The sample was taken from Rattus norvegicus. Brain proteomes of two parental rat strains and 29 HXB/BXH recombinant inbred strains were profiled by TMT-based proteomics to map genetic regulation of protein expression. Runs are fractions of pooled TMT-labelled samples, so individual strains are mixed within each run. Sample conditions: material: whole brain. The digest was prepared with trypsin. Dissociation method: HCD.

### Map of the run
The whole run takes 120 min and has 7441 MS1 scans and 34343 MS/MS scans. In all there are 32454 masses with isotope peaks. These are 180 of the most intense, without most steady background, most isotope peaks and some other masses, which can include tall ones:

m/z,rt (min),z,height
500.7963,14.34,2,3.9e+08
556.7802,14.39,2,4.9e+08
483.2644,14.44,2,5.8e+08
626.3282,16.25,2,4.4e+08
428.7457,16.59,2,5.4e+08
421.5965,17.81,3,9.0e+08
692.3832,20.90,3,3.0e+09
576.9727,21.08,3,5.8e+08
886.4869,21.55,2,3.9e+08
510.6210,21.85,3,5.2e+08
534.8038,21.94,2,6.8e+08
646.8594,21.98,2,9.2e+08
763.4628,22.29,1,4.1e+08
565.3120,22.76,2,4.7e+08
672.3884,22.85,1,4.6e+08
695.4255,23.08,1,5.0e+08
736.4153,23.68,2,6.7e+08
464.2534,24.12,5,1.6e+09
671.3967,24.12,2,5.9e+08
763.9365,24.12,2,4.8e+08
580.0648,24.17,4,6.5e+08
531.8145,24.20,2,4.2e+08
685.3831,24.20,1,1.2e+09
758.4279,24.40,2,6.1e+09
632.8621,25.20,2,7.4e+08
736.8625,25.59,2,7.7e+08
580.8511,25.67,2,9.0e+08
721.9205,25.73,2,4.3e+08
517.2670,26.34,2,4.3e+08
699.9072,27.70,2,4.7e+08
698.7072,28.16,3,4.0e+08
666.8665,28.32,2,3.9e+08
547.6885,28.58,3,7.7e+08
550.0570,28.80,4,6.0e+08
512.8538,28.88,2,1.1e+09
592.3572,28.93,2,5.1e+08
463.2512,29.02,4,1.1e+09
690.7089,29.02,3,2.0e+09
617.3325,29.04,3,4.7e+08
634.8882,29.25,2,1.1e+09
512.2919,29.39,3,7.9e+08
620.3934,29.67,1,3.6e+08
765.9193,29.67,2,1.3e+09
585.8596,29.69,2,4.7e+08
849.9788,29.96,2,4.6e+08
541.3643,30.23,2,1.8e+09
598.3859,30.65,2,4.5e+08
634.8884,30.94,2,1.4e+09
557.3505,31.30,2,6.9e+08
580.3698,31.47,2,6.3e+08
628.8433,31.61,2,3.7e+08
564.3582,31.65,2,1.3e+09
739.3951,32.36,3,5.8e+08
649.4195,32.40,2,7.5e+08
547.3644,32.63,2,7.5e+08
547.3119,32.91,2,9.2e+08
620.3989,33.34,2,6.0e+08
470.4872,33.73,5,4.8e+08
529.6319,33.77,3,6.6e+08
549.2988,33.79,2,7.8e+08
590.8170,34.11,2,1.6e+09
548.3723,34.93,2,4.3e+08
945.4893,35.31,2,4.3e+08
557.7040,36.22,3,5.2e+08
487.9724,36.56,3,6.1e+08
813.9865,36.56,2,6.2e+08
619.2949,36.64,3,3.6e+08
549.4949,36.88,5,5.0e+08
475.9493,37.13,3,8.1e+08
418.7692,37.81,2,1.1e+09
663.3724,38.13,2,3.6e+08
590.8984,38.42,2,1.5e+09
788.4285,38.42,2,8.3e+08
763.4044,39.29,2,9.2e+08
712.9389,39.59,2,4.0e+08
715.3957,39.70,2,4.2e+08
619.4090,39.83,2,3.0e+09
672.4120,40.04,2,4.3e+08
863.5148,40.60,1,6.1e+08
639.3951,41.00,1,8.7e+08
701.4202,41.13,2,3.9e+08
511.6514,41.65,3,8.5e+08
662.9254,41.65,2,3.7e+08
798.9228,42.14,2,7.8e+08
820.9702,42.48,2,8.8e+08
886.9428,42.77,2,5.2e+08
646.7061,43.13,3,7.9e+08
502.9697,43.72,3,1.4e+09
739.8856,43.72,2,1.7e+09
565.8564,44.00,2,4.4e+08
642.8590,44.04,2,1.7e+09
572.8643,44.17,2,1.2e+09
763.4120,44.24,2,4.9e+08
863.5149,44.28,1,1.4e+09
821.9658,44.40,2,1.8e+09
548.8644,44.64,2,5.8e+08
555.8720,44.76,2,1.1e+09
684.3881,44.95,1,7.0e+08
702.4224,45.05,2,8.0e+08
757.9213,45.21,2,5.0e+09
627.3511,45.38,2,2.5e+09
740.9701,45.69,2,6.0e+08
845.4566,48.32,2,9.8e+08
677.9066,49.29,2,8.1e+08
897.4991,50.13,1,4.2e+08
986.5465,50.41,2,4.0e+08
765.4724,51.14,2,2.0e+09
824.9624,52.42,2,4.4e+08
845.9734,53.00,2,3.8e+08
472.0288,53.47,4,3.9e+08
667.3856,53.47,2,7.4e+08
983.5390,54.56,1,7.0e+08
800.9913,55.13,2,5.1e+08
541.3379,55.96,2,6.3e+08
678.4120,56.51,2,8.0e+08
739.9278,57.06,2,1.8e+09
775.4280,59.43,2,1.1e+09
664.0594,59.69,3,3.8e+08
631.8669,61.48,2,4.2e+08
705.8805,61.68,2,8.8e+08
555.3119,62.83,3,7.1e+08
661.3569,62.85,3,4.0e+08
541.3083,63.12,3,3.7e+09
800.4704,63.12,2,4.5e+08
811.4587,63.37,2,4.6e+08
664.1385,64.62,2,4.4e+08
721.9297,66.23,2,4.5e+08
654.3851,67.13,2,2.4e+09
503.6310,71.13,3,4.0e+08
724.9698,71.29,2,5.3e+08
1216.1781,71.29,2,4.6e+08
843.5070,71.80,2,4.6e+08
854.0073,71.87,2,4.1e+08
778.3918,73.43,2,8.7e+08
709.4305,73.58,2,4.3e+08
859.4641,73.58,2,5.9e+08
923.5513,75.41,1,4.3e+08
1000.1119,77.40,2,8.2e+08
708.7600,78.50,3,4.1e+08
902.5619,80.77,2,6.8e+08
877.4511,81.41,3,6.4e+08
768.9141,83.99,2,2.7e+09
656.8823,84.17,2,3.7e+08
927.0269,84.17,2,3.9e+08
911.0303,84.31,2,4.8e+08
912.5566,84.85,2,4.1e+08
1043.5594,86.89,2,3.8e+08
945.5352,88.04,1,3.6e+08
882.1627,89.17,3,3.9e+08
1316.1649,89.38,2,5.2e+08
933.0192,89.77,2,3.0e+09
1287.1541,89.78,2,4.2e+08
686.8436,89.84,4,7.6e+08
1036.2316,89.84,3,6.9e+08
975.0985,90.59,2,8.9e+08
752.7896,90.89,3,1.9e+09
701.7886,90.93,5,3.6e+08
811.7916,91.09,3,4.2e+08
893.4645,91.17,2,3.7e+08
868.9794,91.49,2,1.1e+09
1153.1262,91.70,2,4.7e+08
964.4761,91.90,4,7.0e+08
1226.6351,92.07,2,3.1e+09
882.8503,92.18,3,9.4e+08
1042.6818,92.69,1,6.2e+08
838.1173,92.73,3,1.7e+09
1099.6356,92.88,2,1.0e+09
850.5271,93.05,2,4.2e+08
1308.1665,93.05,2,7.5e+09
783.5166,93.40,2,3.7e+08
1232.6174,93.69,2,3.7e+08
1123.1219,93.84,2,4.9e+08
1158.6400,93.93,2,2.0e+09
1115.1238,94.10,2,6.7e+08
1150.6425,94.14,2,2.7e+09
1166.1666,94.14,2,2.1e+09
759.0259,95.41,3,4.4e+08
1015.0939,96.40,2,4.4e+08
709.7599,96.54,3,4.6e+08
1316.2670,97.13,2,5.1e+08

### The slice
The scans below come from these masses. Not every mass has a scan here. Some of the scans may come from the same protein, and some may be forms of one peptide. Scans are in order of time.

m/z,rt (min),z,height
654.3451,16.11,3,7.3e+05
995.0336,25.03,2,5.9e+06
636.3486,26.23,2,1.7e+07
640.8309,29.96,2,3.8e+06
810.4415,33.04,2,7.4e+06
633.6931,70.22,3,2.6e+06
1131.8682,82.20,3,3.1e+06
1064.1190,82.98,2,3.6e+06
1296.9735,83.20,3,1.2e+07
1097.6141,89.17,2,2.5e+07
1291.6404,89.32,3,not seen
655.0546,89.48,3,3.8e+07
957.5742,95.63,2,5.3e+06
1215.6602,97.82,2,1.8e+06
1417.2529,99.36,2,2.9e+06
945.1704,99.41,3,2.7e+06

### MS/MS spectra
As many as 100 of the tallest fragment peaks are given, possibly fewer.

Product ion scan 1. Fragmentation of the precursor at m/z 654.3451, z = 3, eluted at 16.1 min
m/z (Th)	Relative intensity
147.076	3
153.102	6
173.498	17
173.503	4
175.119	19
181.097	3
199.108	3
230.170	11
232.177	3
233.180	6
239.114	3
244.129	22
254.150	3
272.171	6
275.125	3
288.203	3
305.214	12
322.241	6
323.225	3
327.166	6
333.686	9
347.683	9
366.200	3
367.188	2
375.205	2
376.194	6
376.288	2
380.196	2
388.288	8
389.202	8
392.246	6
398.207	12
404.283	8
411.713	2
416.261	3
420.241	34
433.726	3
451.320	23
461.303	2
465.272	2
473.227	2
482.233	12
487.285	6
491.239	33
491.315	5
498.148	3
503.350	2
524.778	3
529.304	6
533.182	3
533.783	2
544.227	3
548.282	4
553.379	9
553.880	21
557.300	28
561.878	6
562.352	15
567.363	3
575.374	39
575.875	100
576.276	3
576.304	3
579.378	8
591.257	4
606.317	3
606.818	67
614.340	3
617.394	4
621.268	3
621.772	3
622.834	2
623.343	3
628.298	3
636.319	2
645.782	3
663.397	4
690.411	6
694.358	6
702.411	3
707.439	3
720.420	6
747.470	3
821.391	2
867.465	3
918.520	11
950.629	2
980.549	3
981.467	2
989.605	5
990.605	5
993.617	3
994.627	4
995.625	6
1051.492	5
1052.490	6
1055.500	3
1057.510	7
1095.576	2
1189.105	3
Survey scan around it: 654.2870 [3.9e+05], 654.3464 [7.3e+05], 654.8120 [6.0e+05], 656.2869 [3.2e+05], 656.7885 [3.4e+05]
Assigned peaks: 451.320: y(1); 579.378: y(2); 707.439: y(3); 867.465: y(4); 980.549: y(5); 1095.576: y(6); 420.241: b(1); 557.300: b(2); 694.358: b(3); 347.683: b(3)(2+); 398.207: b(4)(2+); 433.726: b(5)(2+); 981.467: b(6); 491.239: b(6)(2+); 562.352: y(2)-NH3; 690.411: y(3)-NH3; 389.202: b(4)-H2O(2+); 482.233: b(6)-H2O(2+); 392.246: a(1); 529.304: a(2); 305.214: whole tag
Best hit: (tmtpro)-DHHTADLC(cam)QQK(tmtpro)
Match confidence: 99%
Close rivals: none found
Source protein: Protein-glutamine gamma-glutamyltransferase 2 (Tgm2, Q9WVJ6)

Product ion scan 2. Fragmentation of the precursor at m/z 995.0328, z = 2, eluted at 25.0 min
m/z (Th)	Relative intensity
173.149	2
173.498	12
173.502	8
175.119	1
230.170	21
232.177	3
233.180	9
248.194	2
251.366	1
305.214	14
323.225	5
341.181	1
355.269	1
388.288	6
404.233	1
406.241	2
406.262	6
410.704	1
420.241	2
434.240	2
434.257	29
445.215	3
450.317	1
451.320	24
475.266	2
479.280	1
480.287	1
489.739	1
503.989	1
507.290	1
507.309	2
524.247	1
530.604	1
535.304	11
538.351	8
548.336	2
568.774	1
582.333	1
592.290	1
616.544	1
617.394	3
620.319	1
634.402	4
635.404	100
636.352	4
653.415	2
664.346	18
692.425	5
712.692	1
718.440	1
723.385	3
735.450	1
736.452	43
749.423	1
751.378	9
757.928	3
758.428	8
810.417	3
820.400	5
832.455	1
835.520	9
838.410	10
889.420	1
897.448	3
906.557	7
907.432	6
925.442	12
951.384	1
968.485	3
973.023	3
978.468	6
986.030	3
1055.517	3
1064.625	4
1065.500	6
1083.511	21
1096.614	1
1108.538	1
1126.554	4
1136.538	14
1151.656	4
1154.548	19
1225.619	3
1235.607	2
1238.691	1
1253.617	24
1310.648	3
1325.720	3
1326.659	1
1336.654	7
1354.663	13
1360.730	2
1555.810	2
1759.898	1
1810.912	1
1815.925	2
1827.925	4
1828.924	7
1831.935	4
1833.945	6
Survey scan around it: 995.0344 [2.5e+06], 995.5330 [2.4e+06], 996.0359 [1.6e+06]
Assigned peaks: 451.320: y(1); 538.351: y(2); 635.404: y(3); 736.452: y(4); 835.520: y(5); 906.557: y(6); 1064.625: y(8); 1151.656: y(9); 1238.691: y(10); 1325.720: y(11); 1555.810: y(13); 434.257: b(1); 535.304: b(2); 664.346: b(3); 751.378: b(4); 838.410: b(5); 925.442: b(6); 1083.511: b(8); 1154.548: b(9); 1253.617: b(10); 1354.663: b(11); 617.394: y(3)-H2O; 718.440: y(4)-H2O; 820.400: b(5)-H2O; 907.432: b(6)-H2O; 978.468: b(7)-H2O; 1065.500: b(8)-H2O; 1136.538: b(9)-H2O; 1235.607: b(10)-H2O; 1336.654: b(11)-H2O; 406.262: a(1); 507.309: a(2); 636.352: a(3); 723.385: a(4); 810.417: a(5); 897.448: a(6); 1055.517: a(8); 1126.554: a(9); 1225.619: a(10); 986.030: parent-H2O(2+); 305.214: whole tag
Best hit: (tmtpro)-ETESSSASAVTPSK(tmtpro)
Match confidence: 99%
Close rivals: none found
Source protein: Ubiquitin carboxyl-terminal hydrolase (Usp14, Q5U2N2)

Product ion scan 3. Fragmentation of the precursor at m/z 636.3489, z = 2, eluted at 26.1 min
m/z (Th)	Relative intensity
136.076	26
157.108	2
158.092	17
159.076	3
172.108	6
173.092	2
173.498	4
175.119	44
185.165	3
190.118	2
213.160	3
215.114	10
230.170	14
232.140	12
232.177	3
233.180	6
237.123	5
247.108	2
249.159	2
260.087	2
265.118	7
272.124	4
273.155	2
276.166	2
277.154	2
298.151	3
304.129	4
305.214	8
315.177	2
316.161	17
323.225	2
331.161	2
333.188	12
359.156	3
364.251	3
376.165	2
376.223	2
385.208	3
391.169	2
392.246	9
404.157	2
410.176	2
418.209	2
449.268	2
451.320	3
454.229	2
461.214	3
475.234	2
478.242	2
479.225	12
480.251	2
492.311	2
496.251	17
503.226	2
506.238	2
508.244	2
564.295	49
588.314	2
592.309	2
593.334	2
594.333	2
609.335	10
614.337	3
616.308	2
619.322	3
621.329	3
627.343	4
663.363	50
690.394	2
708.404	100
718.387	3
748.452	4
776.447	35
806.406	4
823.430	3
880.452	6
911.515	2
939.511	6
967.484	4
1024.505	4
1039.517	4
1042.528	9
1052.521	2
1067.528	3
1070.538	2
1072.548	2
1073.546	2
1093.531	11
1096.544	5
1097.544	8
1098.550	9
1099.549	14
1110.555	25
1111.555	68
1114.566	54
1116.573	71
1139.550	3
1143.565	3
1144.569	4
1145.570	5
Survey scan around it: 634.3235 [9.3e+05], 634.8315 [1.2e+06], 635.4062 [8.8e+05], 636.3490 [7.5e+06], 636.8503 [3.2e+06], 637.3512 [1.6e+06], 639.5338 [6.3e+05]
Assigned peaks: 175.119: y(1); 232.140: y(2); 333.188: y(3); 496.251: y(4); 609.335: y(5); 708.404: y(6); 823.430: y(7); 880.452: y(8); 392.246: b(1); 449.268: b(2); 564.295: b(3); 663.363: b(4); 776.447: b(5); 939.511: b(6); 157.108: y(1)-H2O; 158.092: y(1)-NH3; 215.114: y(2)-NH3; 315.177: y(3)-H2O; 316.161: y(3)-NH3; 478.242: y(4)-H2O; 479.225: y(4)-NH3; 592.309: y(5)-NH3; 690.394: y(6)-H2O; 806.406: y(7)-NH3; 364.251: a(1); 748.452: a(5); 911.515: a(6); 627.343: parent-H2O(2+); 159.076: int. TG; 185.165: int. VI-CO; 213.160: int. VI; 237.123: int. YT-CO; 247.108: int. YT-H2O; 249.159: int. IY-CO; 265.118: int. YT; 272.124: int. GDV; 277.154: int. IY; 376.223: int. VIY; 385.208: int. GDVI; 136.076: immonium Y; 305.214: whole tag
Best hit: (tmtpro)-SGDVIYTGR
Match confidence: 99%
Close rivals: none found
Source protein: Enhancer trap locus 4 (Etl4, A0A8I6GEH8)

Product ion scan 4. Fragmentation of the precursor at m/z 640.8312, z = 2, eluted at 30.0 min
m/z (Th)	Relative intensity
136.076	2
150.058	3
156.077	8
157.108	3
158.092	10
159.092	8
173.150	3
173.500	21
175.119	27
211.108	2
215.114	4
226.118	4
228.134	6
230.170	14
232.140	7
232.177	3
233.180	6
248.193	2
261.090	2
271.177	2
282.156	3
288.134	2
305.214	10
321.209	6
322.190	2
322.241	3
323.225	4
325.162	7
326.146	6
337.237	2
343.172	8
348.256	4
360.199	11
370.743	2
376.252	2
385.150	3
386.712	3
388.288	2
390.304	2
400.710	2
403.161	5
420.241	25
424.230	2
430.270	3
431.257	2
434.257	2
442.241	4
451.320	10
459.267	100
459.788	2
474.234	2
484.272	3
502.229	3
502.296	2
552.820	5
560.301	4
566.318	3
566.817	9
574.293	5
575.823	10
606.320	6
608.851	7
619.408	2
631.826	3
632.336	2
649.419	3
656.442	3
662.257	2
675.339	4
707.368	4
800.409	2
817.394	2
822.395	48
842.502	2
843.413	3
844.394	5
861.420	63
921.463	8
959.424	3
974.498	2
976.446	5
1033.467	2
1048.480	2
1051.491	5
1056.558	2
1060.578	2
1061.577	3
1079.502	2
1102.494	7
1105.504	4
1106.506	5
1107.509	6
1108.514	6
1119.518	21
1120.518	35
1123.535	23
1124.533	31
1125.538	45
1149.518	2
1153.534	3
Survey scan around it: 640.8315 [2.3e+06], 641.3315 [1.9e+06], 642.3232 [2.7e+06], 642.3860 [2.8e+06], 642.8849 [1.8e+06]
Assigned peaks: 175.119: y(1); 232.140: y(2); 360.199: y(3); 459.267: y(4); 574.293: y(5); 675.339: y(6); 861.420: y(7); 420.241: b(1); 606.320: b(2); 707.368: b(3); 822.395: b(4); 921.463: b(5); 157.108: y(1)-H2O; 158.092: y(1)-NH3; 215.114: y(2)-NH3; 343.172: y(3)-NH3; 442.241: y(4)-NH3; 843.413: y(7)-H2O; 844.394: y(7)-NH3; 631.826: parent-H2O(2+); 228.134: int. VQ; 288.134: int. WT; 385.150: int. WTD-H2O; 403.161: int. WTD; 502.229: int. WTDV; 159.092: immonium W; 305.214: whole tag
Best hit: (tmtpro)-DWTDVQGR
Match confidence: 99%
Close rivals: none found
Source protein: DNA repair protein XRCC4 (Xrcc4, A0A8I5Y5Z6)

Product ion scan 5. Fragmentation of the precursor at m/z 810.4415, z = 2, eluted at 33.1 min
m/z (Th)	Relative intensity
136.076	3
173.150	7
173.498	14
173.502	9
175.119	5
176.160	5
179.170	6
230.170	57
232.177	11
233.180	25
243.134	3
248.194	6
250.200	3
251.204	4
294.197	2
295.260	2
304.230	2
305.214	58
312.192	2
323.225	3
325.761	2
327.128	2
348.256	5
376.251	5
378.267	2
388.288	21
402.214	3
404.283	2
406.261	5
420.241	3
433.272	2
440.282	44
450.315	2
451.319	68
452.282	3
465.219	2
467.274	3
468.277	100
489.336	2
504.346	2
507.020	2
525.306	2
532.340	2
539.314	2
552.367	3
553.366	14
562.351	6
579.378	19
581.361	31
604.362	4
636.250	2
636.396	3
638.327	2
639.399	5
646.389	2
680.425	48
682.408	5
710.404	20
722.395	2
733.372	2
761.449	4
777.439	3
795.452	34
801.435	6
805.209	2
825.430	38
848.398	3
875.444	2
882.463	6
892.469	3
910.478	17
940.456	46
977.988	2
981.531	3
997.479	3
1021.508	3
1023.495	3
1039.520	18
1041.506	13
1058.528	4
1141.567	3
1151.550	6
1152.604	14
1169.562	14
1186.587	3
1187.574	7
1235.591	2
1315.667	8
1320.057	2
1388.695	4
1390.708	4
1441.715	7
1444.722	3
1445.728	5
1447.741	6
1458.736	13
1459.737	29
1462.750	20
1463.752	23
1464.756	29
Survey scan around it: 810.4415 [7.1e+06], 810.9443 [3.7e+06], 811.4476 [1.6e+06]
Assigned peaks: 451.319: y(1); 579.378: y(2); 680.425: y(3); 795.452: y(4); 910.478: y(5); 1039.520: y(6); 1152.604: y(7); 468.277: b(1); 581.361: b(2); 710.404: b(3); 825.430: b(4); 940.456: b(5); 1041.506: b(6); 1169.562: b(7); 562.351: y(2)-NH3; 777.439: y(4)-H2O; 892.469: y(5)-H2O; 1021.508: y(6)-H2O; 1023.495: b(6)-H2O; 1151.550: b(7)-H2O; 440.282: a(1); 553.366: a(2); 682.408: a(3); 1141.567: a(7); 801.435: parent-H2O(2+); 243.134: int. IE; 136.076: immonium Y; 305.214: whole tag
Best hit: (tmtpro)-YIEDDTQK(tmtpro)
Match confidence: 99%
Close rivals: none found
Source protein: Guanine nucleotide exchange factor C9orf72 homolog (C9orf72, Q66HC3)

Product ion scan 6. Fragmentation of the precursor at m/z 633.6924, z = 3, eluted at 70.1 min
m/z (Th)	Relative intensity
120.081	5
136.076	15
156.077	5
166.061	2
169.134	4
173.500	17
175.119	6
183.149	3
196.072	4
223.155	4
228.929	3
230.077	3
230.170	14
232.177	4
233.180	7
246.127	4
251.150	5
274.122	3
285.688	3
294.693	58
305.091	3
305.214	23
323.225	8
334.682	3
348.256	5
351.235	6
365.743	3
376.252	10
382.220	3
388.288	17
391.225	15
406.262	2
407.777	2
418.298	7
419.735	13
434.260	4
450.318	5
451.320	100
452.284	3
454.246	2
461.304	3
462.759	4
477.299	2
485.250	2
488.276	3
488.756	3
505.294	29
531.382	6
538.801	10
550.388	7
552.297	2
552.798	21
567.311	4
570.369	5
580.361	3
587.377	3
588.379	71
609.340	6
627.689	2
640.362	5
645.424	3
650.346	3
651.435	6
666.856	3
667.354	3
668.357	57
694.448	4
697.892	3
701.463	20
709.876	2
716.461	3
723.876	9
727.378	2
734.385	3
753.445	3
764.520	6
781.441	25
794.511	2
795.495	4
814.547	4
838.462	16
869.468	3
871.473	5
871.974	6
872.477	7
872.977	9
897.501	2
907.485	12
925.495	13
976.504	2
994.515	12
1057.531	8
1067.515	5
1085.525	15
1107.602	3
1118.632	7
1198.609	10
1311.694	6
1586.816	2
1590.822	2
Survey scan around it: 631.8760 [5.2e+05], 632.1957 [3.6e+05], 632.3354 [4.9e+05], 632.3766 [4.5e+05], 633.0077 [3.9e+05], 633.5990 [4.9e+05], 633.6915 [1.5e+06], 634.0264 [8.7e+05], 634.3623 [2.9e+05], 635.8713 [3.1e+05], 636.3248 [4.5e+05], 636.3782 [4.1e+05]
Assigned peaks: 451.320: y(1); 588.379: y(2); 294.693: y(2)(2+); 701.463: y(3); 351.235: y(3)(2+); 814.547: y(4); 407.777: y(4)(2+); 1118.632: y(7); 697.892: y(9)(2+); 376.252: b(1); 505.294: b(2); 668.357: b(3); 781.441: b(4); 838.462: b(5); 925.495: b(6); 1085.525: b(7); 1198.609: b(8); 1311.694: b(9); 570.369: y(2)-H2O; 650.346: b(3)-H2O; 907.485: b(6)-H2O; 1067.515: b(7)-H2O; 348.256: a(1); 477.299: a(2); 640.362: a(3); 753.445: a(4); 897.501: a(6); 1057.531: a(7); 627.689: parent-H2O(3+); 223.155: int. LH-CO; 246.127: int. C(cam)L-CO; 251.150: int. LH; 274.122: int. C(cam)L; 305.091: int. GSC(cam); 136.076: immonium Y; 305.214: whole tag
Best hit: (tmtpro)-AEYLGSC(cam)LLHK(tmtpro)
Match confidence: 99%
Close rivals: none found
Source protein: Long-chain-fatty-acid--CoA ligase 5 (Acsl5, O88813)

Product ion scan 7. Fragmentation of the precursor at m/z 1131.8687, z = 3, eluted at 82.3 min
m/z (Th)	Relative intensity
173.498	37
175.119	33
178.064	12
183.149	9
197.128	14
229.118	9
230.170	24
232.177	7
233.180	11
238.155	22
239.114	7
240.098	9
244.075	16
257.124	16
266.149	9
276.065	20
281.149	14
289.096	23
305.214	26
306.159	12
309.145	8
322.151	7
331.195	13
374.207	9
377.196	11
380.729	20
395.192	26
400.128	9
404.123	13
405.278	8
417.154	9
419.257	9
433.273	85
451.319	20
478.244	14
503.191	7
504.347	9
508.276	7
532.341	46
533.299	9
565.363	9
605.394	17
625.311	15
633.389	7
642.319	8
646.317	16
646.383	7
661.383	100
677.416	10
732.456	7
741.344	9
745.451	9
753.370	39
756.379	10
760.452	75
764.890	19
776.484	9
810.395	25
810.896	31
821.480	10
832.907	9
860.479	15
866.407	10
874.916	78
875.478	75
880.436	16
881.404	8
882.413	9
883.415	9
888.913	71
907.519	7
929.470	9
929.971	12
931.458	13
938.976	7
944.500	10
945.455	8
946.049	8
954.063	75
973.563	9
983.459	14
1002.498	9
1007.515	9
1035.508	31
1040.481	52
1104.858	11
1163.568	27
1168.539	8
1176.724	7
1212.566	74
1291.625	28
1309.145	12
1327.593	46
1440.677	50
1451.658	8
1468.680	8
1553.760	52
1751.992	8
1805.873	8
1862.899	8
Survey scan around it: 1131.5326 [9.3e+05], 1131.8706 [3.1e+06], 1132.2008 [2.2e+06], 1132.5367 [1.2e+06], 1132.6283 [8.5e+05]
Assigned peaks: 175.119: y(1); 306.159: y(2); 377.196: y(3); 478.244: y(4); 625.311: y(5); 753.370: y(6); 882.413: y(7); 983.459: y(8); 1040.481: y(9); 1212.566: y(11); 1327.593: y(12); 1440.677: y(13); 1553.760: y(14); 433.273: b(1); 532.341: b(2); 661.383: b(3); 760.452: b(4); 875.478: b(5); 1035.508: b(6); 1163.568: b(7); 1291.625: b(8); 1451.658: b(9); 832.907: y(15)-H2O(2+); 405.278: a(1); 504.347: a(2); 633.389: a(3); 732.456: a(4); 1007.515: a(6); 229.118: int. VE; 257.124: int. QQ; 276.065: int. DC(cam); 289.096: int. C(cam)Q; 404.123: int. DC(cam)Q; 417.154: int. C(cam)QQ; 503.191: int. VDC(cam)Q; 305.214: whole tag; 883.415: y(7) 13C
Best hit: (tmtpro)-QVEVDC(cam)QQC(cam)M(ox)LEILDTAGTEQFTAMR
Match confidence: 90%
Close rivals: none found
Source protein: Ras-related protein Rap-1A (Rap1a, P62836)

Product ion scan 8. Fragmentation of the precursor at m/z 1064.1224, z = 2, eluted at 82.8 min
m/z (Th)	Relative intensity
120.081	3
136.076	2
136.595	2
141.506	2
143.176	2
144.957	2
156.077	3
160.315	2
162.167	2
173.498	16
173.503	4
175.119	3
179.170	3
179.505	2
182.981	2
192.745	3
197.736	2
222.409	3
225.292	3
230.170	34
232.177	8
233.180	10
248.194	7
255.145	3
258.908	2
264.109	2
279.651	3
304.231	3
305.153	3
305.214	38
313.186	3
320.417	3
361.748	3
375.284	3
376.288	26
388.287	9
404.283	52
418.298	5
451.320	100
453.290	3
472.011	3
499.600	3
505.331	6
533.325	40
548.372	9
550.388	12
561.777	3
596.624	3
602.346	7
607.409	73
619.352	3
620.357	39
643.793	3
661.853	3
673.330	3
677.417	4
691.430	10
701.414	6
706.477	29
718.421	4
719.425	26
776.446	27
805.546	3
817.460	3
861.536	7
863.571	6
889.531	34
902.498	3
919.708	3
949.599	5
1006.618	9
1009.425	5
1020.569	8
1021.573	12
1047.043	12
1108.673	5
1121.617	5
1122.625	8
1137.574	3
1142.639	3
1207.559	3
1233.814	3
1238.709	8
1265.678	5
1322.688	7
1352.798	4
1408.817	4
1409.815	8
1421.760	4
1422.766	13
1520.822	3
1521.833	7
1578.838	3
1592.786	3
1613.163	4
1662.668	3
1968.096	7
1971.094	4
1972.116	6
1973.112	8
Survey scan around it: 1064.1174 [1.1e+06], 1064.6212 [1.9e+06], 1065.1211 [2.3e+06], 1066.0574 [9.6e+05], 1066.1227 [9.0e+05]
Assigned peaks: 451.320: y(1); 550.388: y(2); 607.409: y(3); 706.477: y(4); 805.546: y(5); 949.599: y(7); 1006.618: y(8); 1238.709: y(10); 1408.817: y(12); 404.283: b(1); 533.325: b(2); 620.357: b(3); 719.425: b(4); 776.446: b(5); 889.531: b(6); 1020.569: b(7); 1121.617: b(8); 1265.678: b(10); 1322.688: b(11); 1421.760: b(12); 1520.822: b(13); 602.346: b(3)-H2O; 701.414: b(4)-H2O; 376.288: a(1); 505.331: a(2); 691.430: a(4); 861.536: a(6); 313.186: int. GVVG; 305.214: whole tag
Best hit: (tmtpro)-VESVGLMTGSGVVGVK(tmtpro)
Match confidence: 99%
Close rivals: none found
Source protein: Multifunctional protein CAD (Cad, A0A8I5ZMM2)

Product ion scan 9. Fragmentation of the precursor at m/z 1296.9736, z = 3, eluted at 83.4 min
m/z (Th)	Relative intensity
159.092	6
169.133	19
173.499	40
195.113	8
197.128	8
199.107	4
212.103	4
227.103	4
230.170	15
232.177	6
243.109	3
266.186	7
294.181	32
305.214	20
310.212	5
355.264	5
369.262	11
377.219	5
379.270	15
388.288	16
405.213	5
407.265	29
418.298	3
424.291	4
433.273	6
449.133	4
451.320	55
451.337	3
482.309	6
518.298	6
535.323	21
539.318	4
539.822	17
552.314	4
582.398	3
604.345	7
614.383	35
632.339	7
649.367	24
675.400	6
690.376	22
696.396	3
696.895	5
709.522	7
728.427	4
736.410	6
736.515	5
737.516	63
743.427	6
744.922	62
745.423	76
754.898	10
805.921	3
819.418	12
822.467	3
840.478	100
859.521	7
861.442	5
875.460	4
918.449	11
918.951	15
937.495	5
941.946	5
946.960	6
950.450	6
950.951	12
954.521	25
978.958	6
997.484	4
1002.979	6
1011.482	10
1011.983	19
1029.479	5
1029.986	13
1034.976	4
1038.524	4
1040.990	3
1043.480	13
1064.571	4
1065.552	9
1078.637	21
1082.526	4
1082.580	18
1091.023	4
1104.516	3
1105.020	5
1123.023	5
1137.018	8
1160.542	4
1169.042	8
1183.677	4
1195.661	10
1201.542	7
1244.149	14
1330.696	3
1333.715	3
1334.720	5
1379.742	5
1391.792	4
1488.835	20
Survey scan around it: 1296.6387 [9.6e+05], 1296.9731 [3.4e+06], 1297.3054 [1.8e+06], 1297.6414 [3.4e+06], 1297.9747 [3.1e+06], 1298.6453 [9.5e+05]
Assigned peaks: 451.320: y(1); 614.383: y(2); 743.427: y(3); 840.478: y(4); 954.521: y(5); 1082.580: y(6); 1195.661: y(7); 1391.792: y(9); 696.396: y(9)(2+); 1488.835: y(10); 744.922: y(10)(2+); 737.516: b(1); 369.262: b(1)(2+); 482.309: b(3)(2+); 1078.637: b(4); 539.822: b(4)(2+); 1379.742: b(6); 690.376: b(6)(2+); 754.898: b(7)(2+); 819.418: b(8)(2+); 950.450: b(10)(2+); 978.958: b(11)(2+); 1043.480: b(12)(2+); 822.467: y(4)-H2O; 937.495: y(5)-NH3; 1064.571: y(6)-H2O; 1065.552: y(6)-NH3; 736.410: y(10)-NH3(2+); 1034.976: b(12)-NH3(2+); 709.522: a(1); 169.133: int. PV-CO; 195.113: int. PP; 197.128: int. PV; 199.107: int. PE-CO; 212.103: int. NP; 227.103: int. PE; 243.109: int. QN; 294.181: int. PPV; 310.212: int. PVI; 407.265: int. PPVI; 449.133: int. EM(ox)DG; 535.323: int. PPVIQ; 552.314: int. PVIQN; 649.367: int. PPVIQN; 159.092: immonium W; 305.214: whole tag; 696.895: y(9)(2+) 13C; 745.423: y(10)(2+) 13C; 950.951: b(10)(2+) 13C
Best hit: (tmtpro)-K(tmtpro)PEDWDEEM(ox)DGEWEPPVIQNPEYK(tmtpro)
Match confidence: 99%
Close rivals: none found
Source protein: Calreticulin (Calr, P18418)

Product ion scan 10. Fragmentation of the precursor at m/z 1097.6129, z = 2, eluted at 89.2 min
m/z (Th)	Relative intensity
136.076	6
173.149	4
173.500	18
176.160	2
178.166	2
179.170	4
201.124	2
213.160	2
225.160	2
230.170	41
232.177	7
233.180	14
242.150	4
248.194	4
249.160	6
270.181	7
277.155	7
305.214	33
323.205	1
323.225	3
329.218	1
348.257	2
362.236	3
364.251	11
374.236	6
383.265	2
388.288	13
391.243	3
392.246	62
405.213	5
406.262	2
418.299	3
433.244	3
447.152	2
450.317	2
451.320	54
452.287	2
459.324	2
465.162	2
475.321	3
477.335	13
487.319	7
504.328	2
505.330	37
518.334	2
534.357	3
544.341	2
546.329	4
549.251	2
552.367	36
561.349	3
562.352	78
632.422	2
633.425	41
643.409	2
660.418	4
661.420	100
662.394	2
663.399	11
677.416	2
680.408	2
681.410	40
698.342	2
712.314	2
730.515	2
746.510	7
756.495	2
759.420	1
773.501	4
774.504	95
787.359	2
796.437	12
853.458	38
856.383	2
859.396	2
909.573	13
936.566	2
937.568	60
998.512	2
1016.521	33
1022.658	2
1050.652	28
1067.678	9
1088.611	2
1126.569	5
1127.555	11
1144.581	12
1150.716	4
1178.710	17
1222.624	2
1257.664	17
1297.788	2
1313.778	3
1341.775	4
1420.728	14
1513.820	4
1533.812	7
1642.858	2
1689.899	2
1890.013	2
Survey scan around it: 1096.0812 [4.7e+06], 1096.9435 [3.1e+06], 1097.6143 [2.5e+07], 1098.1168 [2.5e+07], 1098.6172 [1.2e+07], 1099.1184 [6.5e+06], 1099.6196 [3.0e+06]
Assigned peaks: 451.320: y(1); 552.367: y(2); 681.410: y(3); 796.437: y(4); 853.458: y(5); 1016.521: y(6); 1144.581: y(7); 1257.664: y(8); 1420.728: y(9); 1533.812: y(10); 1689.899: y(12); 392.246: b(1); 505.330: b(2); 562.352: b(3); 661.420: b(4); 774.504: b(5); 937.568: b(6); 1050.652: b(7); 1178.710: b(8); 1341.775: b(9); 1513.820: b(11); 1642.858: b(12); 663.399: y(3)-H2O; 998.512: y(6)-H2O; 1126.569: y(7)-H2O; 1127.555: y(7)-NH3; 487.319: b(2)-H2O; 544.341: b(3)-H2O; 643.409: b(4)-H2O; 756.495: b(5)-H2O; 364.251: a(1); 477.335: a(2); 534.357: a(3); 633.425: a(4); 746.510: a(5); 909.573: a(6); 1022.658: a(7); 1150.716: a(8); 1313.778: a(9); 1088.611: parent-H2O(2+); 213.160: int. VL; 242.150: int. LQ; 249.160: int. LY-CO; 270.181: int. LGV; 277.155: int. LY; 383.265: int. LGVL; 405.213: int. YLQ; 433.244: int. GVLY; 465.162: int. YGDE; 136.076: immonium Y; 305.214: whole tag
Best hit: (tmtpro)-SLGVLYLQYGDETK(tmtpro)
Match confidence: 99%
Close rivals: none found
Source protein: Enhancer trap locus 4 (Etl4, A0A8I6GEH8)

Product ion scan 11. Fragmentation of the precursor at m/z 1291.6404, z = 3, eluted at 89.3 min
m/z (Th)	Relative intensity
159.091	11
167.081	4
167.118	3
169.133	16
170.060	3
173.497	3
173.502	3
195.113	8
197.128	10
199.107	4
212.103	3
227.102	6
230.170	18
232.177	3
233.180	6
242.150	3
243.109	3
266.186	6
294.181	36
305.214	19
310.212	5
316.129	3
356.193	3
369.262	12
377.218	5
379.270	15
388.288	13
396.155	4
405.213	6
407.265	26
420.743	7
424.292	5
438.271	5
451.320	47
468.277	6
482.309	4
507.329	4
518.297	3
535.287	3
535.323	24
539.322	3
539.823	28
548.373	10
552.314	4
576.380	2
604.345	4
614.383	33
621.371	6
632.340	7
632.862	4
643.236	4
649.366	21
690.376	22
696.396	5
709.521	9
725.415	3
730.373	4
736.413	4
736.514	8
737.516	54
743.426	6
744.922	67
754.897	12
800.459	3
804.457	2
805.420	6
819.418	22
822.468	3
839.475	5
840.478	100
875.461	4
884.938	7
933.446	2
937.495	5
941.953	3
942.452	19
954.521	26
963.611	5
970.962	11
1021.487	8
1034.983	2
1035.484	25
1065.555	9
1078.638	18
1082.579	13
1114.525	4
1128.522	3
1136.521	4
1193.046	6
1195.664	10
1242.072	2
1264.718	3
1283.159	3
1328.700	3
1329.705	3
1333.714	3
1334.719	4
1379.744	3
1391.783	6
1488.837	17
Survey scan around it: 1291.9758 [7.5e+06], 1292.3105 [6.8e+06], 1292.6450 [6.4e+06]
Compared with scan 9, the neutral mass is about 16.00 Da lighter. Shared peaks include that scan's y(4), y(5), y(6), y(7), y(9), y(9)(2+), y(10) and y(10)(2+). Moved by the same mass, divided by the ion's charge: that scan's b(10)(2+) to 942.452, b(11)(2+) to 970.962, b(12)(2+) to 1035.484.
Assigned peaks: 451.320: y(1); 614.383: y(2); 743.426: y(3); 840.478: y(4); 420.743: y(4)(2+); 954.521: y(5); 1082.579: y(6); 1195.664: y(7); 1391.783: y(9); 696.396: y(9)(2+); 1488.837: y(10); 744.922: y(10)(2+); 737.516: b(1); 369.262: b(1)(2+); 963.611: b(3); 482.309: b(3)(2+); 1078.638: b(4); 539.823: b(4)(2+); 1264.718: b(5); 632.862: b(5)(2+); 1379.744: b(6); 690.376: b(6)(2+); 754.897: b(7)(2+); 819.418: b(8)(2+); 884.938: b(9)(2+); 942.452: b(10)(2+); 970.962: b(11)(2+); 1035.484: b(12)(2+); 1128.522: b(13)(2+); 1193.046: b(14)(2+); 725.415: y(3)-H2O; 822.468: y(4)-H2O; 937.495: y(5)-NH3; 1065.555: y(6)-NH3; 736.413: y(10)-NH3(2+); 933.446: b(10)-H2O(2+); 709.521: a(1); 167.118: int. PP-CO; 169.133: int. PV-CO; 195.113: int. PP; 197.128: int. PV; 199.107: int. PE-CO; 212.103: int. NP; 227.102: int. PE; 242.150: int. IQ; 243.109: int. QN; 294.181: int. PPV; 310.212: int. PVI; 316.129: int. EW; 356.193: int. IQN; 407.265: int. PPVI; 438.271: int. PVIQ; 535.323: int. PPVIQ; 552.314: int. PVIQN; 643.236: int. PEDWD; 649.366: int. PPVIQN; 159.091: immonium W; 305.214: whole tag
Best hit: (tmtpro)-K(tmtpro)PEDWDEEMDGEWEPPVIQNPEYK(tmtpro)
Match confidence: 99%
Close rivals: none found
Source protein: Calreticulin (Calr, P18418)

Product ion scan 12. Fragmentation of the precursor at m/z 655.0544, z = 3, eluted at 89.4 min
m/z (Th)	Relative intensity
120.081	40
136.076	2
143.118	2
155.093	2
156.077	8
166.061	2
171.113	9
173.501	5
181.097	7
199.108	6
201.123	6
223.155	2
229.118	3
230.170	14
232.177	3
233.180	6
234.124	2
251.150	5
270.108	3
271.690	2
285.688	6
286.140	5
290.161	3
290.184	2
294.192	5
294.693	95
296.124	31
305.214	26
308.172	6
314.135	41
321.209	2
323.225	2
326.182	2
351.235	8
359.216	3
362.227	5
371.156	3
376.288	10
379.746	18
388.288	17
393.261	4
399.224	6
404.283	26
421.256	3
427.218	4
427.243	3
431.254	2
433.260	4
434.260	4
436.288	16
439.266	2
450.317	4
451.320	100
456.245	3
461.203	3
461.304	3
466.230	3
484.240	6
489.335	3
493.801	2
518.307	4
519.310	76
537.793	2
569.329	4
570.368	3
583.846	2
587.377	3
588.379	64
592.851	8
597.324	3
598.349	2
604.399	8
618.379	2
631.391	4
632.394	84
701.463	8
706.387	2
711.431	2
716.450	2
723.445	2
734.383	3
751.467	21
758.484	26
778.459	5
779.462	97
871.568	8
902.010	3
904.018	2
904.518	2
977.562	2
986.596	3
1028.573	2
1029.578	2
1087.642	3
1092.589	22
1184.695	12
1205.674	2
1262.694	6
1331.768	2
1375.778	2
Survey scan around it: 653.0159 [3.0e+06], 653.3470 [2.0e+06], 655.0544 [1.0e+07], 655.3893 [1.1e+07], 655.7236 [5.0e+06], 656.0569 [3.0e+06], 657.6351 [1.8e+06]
Assigned peaks: 451.320: y(1); 588.379: y(2); 294.693: y(2)(2+); 701.463: y(3); 351.235: y(3)(2+); 758.484: y(4); 379.746: y(4)(2+); 871.568: y(5); 436.288: y(5)(2+); 986.596: y(6); 493.801: y(6)(2+); 1087.642: y(7); 1184.695: y(8); 592.851: y(8)(2+); 1331.768: y(9); 404.283: b(1); 519.310: b(2); 632.394: b(3); 779.462: b(4); 977.562: b(6); 1092.589: b(7); 1205.674: b(8); 1262.694: b(9); 1375.778: b(10); 570.368: y(2)-H2O; 583.846: y(8)-H2O(2+); 376.288: a(1); 604.399: a(3); 751.467: a(4); 143.118: int. IG-CO; 171.113: int. IG; 181.097: int. PT-H2O; 199.108: int. PT; 201.123: int. DL-CO; 223.155: int. LH-CO; 229.118: int. DL; 251.150: int. LH; 286.140: int. DIG; 296.124: int. PTD-H2O; 308.172: int. GLH; 314.135: int. PTD; 399.224: int. DIGL; 421.256: int. IGLH; 427.218: int. PTDI; 461.203: int. FPTD; 484.240: int. PTDIG; 597.324: int. PTDIGL; 120.081: immonium F; 305.214: whole tag
Best hit: (tmtpro)-VDLFPTDIGLHK(tmtpro)
Match confidence: 99%
Close rivals: none found
Source protein: Protein-glutamine gamma-glutamyltransferase 2 (Tgm2, Q9WVJ6)

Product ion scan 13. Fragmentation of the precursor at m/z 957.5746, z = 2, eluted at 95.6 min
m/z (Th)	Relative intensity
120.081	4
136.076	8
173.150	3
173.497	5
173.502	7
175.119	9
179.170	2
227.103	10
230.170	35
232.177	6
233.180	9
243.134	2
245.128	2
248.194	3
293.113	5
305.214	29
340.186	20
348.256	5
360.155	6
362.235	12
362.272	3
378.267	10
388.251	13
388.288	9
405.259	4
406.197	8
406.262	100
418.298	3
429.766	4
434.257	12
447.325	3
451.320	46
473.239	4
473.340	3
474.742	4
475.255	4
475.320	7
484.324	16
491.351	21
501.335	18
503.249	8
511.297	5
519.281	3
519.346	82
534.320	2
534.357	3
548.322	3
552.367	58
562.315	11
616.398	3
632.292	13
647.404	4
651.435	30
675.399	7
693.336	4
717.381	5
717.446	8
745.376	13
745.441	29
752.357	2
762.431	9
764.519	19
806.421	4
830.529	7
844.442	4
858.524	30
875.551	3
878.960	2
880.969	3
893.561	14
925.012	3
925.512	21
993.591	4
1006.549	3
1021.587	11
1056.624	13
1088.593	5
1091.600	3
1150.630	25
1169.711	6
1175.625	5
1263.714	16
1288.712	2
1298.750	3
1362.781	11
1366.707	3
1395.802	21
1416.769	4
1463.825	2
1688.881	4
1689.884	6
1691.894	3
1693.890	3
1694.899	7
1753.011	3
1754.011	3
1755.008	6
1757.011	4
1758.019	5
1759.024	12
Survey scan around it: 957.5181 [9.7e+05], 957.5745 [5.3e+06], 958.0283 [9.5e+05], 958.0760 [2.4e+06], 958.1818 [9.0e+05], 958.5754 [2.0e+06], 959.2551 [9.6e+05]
Assigned peaks: 451.320: y(1); 552.367: y(2); 651.435: y(3); 764.519: y(4); 893.561: y(5); 1056.624: y(6); 1169.711: y(7); 1298.750: y(8); 1395.802: y(9); 406.262: b(1); 519.346: b(2); 616.398: b(3); 745.441: b(4); 858.524: b(5); 1021.587: b(6); 1150.630: b(7); 1263.714: b(8); 1362.781: b(9); 1463.825: b(10); 534.357: y(2)-H2O; 875.551: y(5)-H2O; 501.335: b(2)-H2O; 378.267: a(1); 491.351: a(2); 717.446: a(4); 830.529: a(5); 993.591: a(6); 227.103: int. PE; 243.134: int. EL; 293.113: int. YE; 340.186: int. LPE; 406.197: int. ELY; 503.249: int. PELY; 519.281: int. LYEL; 632.292: int. PELYE; 745.376: int. PELYEL; 136.076: immonium Y; 305.214: whole tag
Best hit: (tmtpro)-TLPELYELVTK(tmtpro)
Match confidence: 99%
Close rivals: none found
Source protein: Plasma alpha-L-fucosidase (Fuca2, Q6AYS4)

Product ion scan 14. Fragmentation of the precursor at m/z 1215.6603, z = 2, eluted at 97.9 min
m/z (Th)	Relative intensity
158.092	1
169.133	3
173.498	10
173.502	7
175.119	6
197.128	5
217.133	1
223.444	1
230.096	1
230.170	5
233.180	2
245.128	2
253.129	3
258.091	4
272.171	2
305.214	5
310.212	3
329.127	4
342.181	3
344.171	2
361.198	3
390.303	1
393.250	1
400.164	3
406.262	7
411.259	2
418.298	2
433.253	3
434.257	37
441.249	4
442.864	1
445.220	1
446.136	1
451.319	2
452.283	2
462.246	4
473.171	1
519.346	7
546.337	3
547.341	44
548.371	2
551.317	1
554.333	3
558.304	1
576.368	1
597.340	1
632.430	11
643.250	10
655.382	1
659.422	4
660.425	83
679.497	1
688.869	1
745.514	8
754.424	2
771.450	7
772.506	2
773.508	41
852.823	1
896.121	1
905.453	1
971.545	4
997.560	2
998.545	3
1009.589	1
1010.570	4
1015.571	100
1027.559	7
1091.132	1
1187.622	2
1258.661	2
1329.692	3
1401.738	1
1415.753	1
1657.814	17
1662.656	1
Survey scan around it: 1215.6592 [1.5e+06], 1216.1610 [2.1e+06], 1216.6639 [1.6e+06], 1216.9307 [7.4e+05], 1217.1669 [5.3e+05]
Assigned peaks: 175.119: y(1); 361.198: y(2); 462.246: y(3); 771.450: y(6); 1015.571: y(8); 1187.622: y(10); 1258.661: y(11); 1329.692: y(12); 1657.814: y(15); 434.257: b(1); 547.341: b(2); 660.425: b(3); 773.508: b(4); 1415.753: b(11); 158.092: y(1)-NH3; 344.171: y(2)-NH3; 445.220: y(3)-NH3; 558.304: y(4)-NH3; 754.424: y(6)-NH3; 997.560: y(8)-H2O; 998.545: y(8)-NH3; 406.262: a(1); 519.346: a(2); 632.430: a(3); 745.514: a(4); 169.133: int. PV-CO; 197.128: int. PV; 217.133: int. PF-CO; 230.096: int. PC(cam)-CO; 245.128: int. PF; 258.091: int. PC(cam); 310.212: int. PVI; 329.127: int. PC(cam)A; 342.181: int. PFP; 400.164: int. PC(cam)AA; 411.259: int. PVIT; 441.249: int. PFPV; 554.333: int. PFPVI; 597.340: int. PVITW; 655.382: int. PFPVIT; 305.214: whole tag
Best hit: (tmtpro)-ELLIPC(cam)AAAGDPFPVITWR
Match confidence: 99%
Close rivals: none found
Source protein: Protein turtle homolog B (Igsf9b, D3ZB51)

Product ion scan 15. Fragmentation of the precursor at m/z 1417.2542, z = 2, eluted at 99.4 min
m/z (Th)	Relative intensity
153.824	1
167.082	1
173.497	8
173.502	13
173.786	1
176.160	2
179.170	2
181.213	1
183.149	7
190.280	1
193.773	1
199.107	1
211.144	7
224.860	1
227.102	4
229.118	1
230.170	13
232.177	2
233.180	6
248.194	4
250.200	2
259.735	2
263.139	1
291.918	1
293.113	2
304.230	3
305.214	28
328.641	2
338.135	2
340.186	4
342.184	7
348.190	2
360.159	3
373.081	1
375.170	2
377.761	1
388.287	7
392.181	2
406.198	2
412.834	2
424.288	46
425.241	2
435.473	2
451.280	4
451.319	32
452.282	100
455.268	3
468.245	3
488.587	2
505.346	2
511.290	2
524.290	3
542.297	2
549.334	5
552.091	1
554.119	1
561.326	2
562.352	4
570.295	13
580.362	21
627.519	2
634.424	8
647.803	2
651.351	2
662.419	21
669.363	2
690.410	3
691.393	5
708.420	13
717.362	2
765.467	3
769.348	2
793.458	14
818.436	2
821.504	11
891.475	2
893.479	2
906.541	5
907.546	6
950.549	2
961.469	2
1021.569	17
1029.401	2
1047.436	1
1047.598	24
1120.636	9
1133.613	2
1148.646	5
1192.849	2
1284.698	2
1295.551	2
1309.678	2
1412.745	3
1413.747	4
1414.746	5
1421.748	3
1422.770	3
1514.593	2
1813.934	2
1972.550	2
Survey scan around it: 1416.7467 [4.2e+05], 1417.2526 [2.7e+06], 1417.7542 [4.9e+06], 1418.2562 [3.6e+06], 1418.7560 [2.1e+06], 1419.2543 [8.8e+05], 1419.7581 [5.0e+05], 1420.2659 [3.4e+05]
Assigned peaks: 451.319: y(1); 580.362: y(2); 708.420: y(3); 821.504: y(4); 950.549: y(5); 1047.598: y(6); 1148.646: y(7); 1421.748: y(9); 452.282: b(1); 549.334: b(2); 662.419: b(3); 793.458: b(4); 906.541: b(5); 1021.569: b(6); 1120.636: b(7); 1412.745: b(9); 562.352: y(2)-H2O; 690.410: y(3)-H2O; 691.393: y(3)-NH3; 424.288: a(1); 634.424: a(3); 765.467: a(4); 183.149: int. PL-CO; 199.107: int. TP; 211.144: int. PL; 227.102: int. PE; 229.118: int. LD; 263.139: int. VY; 293.113: int. YE; 340.186: int. PEL; 342.184: int. PLM; 360.159: int. MLD; 375.170: int. LC(cam)T; 392.181: int. VYE; 406.198: int. YEL; 455.268: int. PLML; 468.245: int. PELQ; 570.295: int. PLMLD; 669.363: int. PLMLDV; 305.214: whole tag; 1413.747: b(9) 13C; 1414.746: b(9) 13C2
Best hit: (tmtpro)-FPLMLDVYELC(cam)TPELQEK(tmtpro)
Match confidence: 99%
Close rivals: none found
Source protein: Ubiquitin carboxyl-terminal hydrolase (Usp14, Q5U2N2)

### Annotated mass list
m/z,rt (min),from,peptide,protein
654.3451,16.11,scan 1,(tmtpro)-DHHTADLC(cam)QQK(tmtpro),Tgm2
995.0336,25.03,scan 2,(tmtpro)-ETESSSASAVTPSK(tmtpro),Usp14
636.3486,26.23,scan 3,(tmtpro)-SGDVIYTGR,Etl4
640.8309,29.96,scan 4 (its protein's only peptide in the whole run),(tmtpro)-DWTDVQGR,Xrcc4 (rests on one peptide)
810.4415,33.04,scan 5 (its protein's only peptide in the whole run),(tmtpro)-YIEDDTQK(tmtpro),C9orf72 (rests on one peptide)
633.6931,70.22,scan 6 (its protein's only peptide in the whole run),(tmtpro)-AEYLGSC(cam)LLHK(tmtpro),Acsl5 (rests on one peptide)
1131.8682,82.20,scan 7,(tmtpro)-QVEVDC(cam)QQC(cam)M(ox)LEILDTAGTEQFTAMR,Rap1a
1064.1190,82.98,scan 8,(tmtpro)-VESVGLMTGSGVVGVK(tmtpro),Cad
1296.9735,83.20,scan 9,(tmtpro)-K(tmtpro)PEDWDEEM(ox)DGEWEPPVIQNPEYK(tmtpro),Calr
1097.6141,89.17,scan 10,(tmtpro)-SLGVLYLQYGDETK(tmtpro),Etl4
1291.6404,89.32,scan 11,(tmtpro)-K(tmtpro)PEDWDEEMDGEWEPPVIQNPEYK(tmtpro),Calr
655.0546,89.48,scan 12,(tmtpro)-VDLFPTDIGLHK(tmtpro),Tgm2
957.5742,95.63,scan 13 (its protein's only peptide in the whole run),(tmtpro)-TLPELYELVTK(tmtpro),Fuca2 (rests on one peptide)
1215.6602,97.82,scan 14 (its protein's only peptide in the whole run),(tmtpro)-ELLIPC(cam)AAAGDPFPVITWR,Igsf9b (rests on one peptide)
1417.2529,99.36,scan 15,(tmtpro)-FPLMLDVYELC(cam)TPELQEK(tmtpro),Usp14
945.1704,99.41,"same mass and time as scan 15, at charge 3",(tmtpro)-FPLMLDVYELC(cam)TPELQEK(tmtpro),Usp14

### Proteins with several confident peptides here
- Scans 1 and 12: 2 peptides of Protein-glutamine gamma-glutamyltransferase 2 (Tgm2, Q9WVJ6). These scans cover residues 20-30 and 651-662 of its 686 residues.
- Scans 2 and 15: 2 peptides of Ubiquitin carboxyl-terminal hydrolase (Usp14, Q5U2N2). These scans cover residues 225-238 and 349-366 of its 493 residues.
- Scans 3 and 10: 2 peptides of Enhancer trap locus 4 (Etl4, A0A8I6GEH8). These scans cover residues 235-248 and 1122-1130 of its 1992 residues.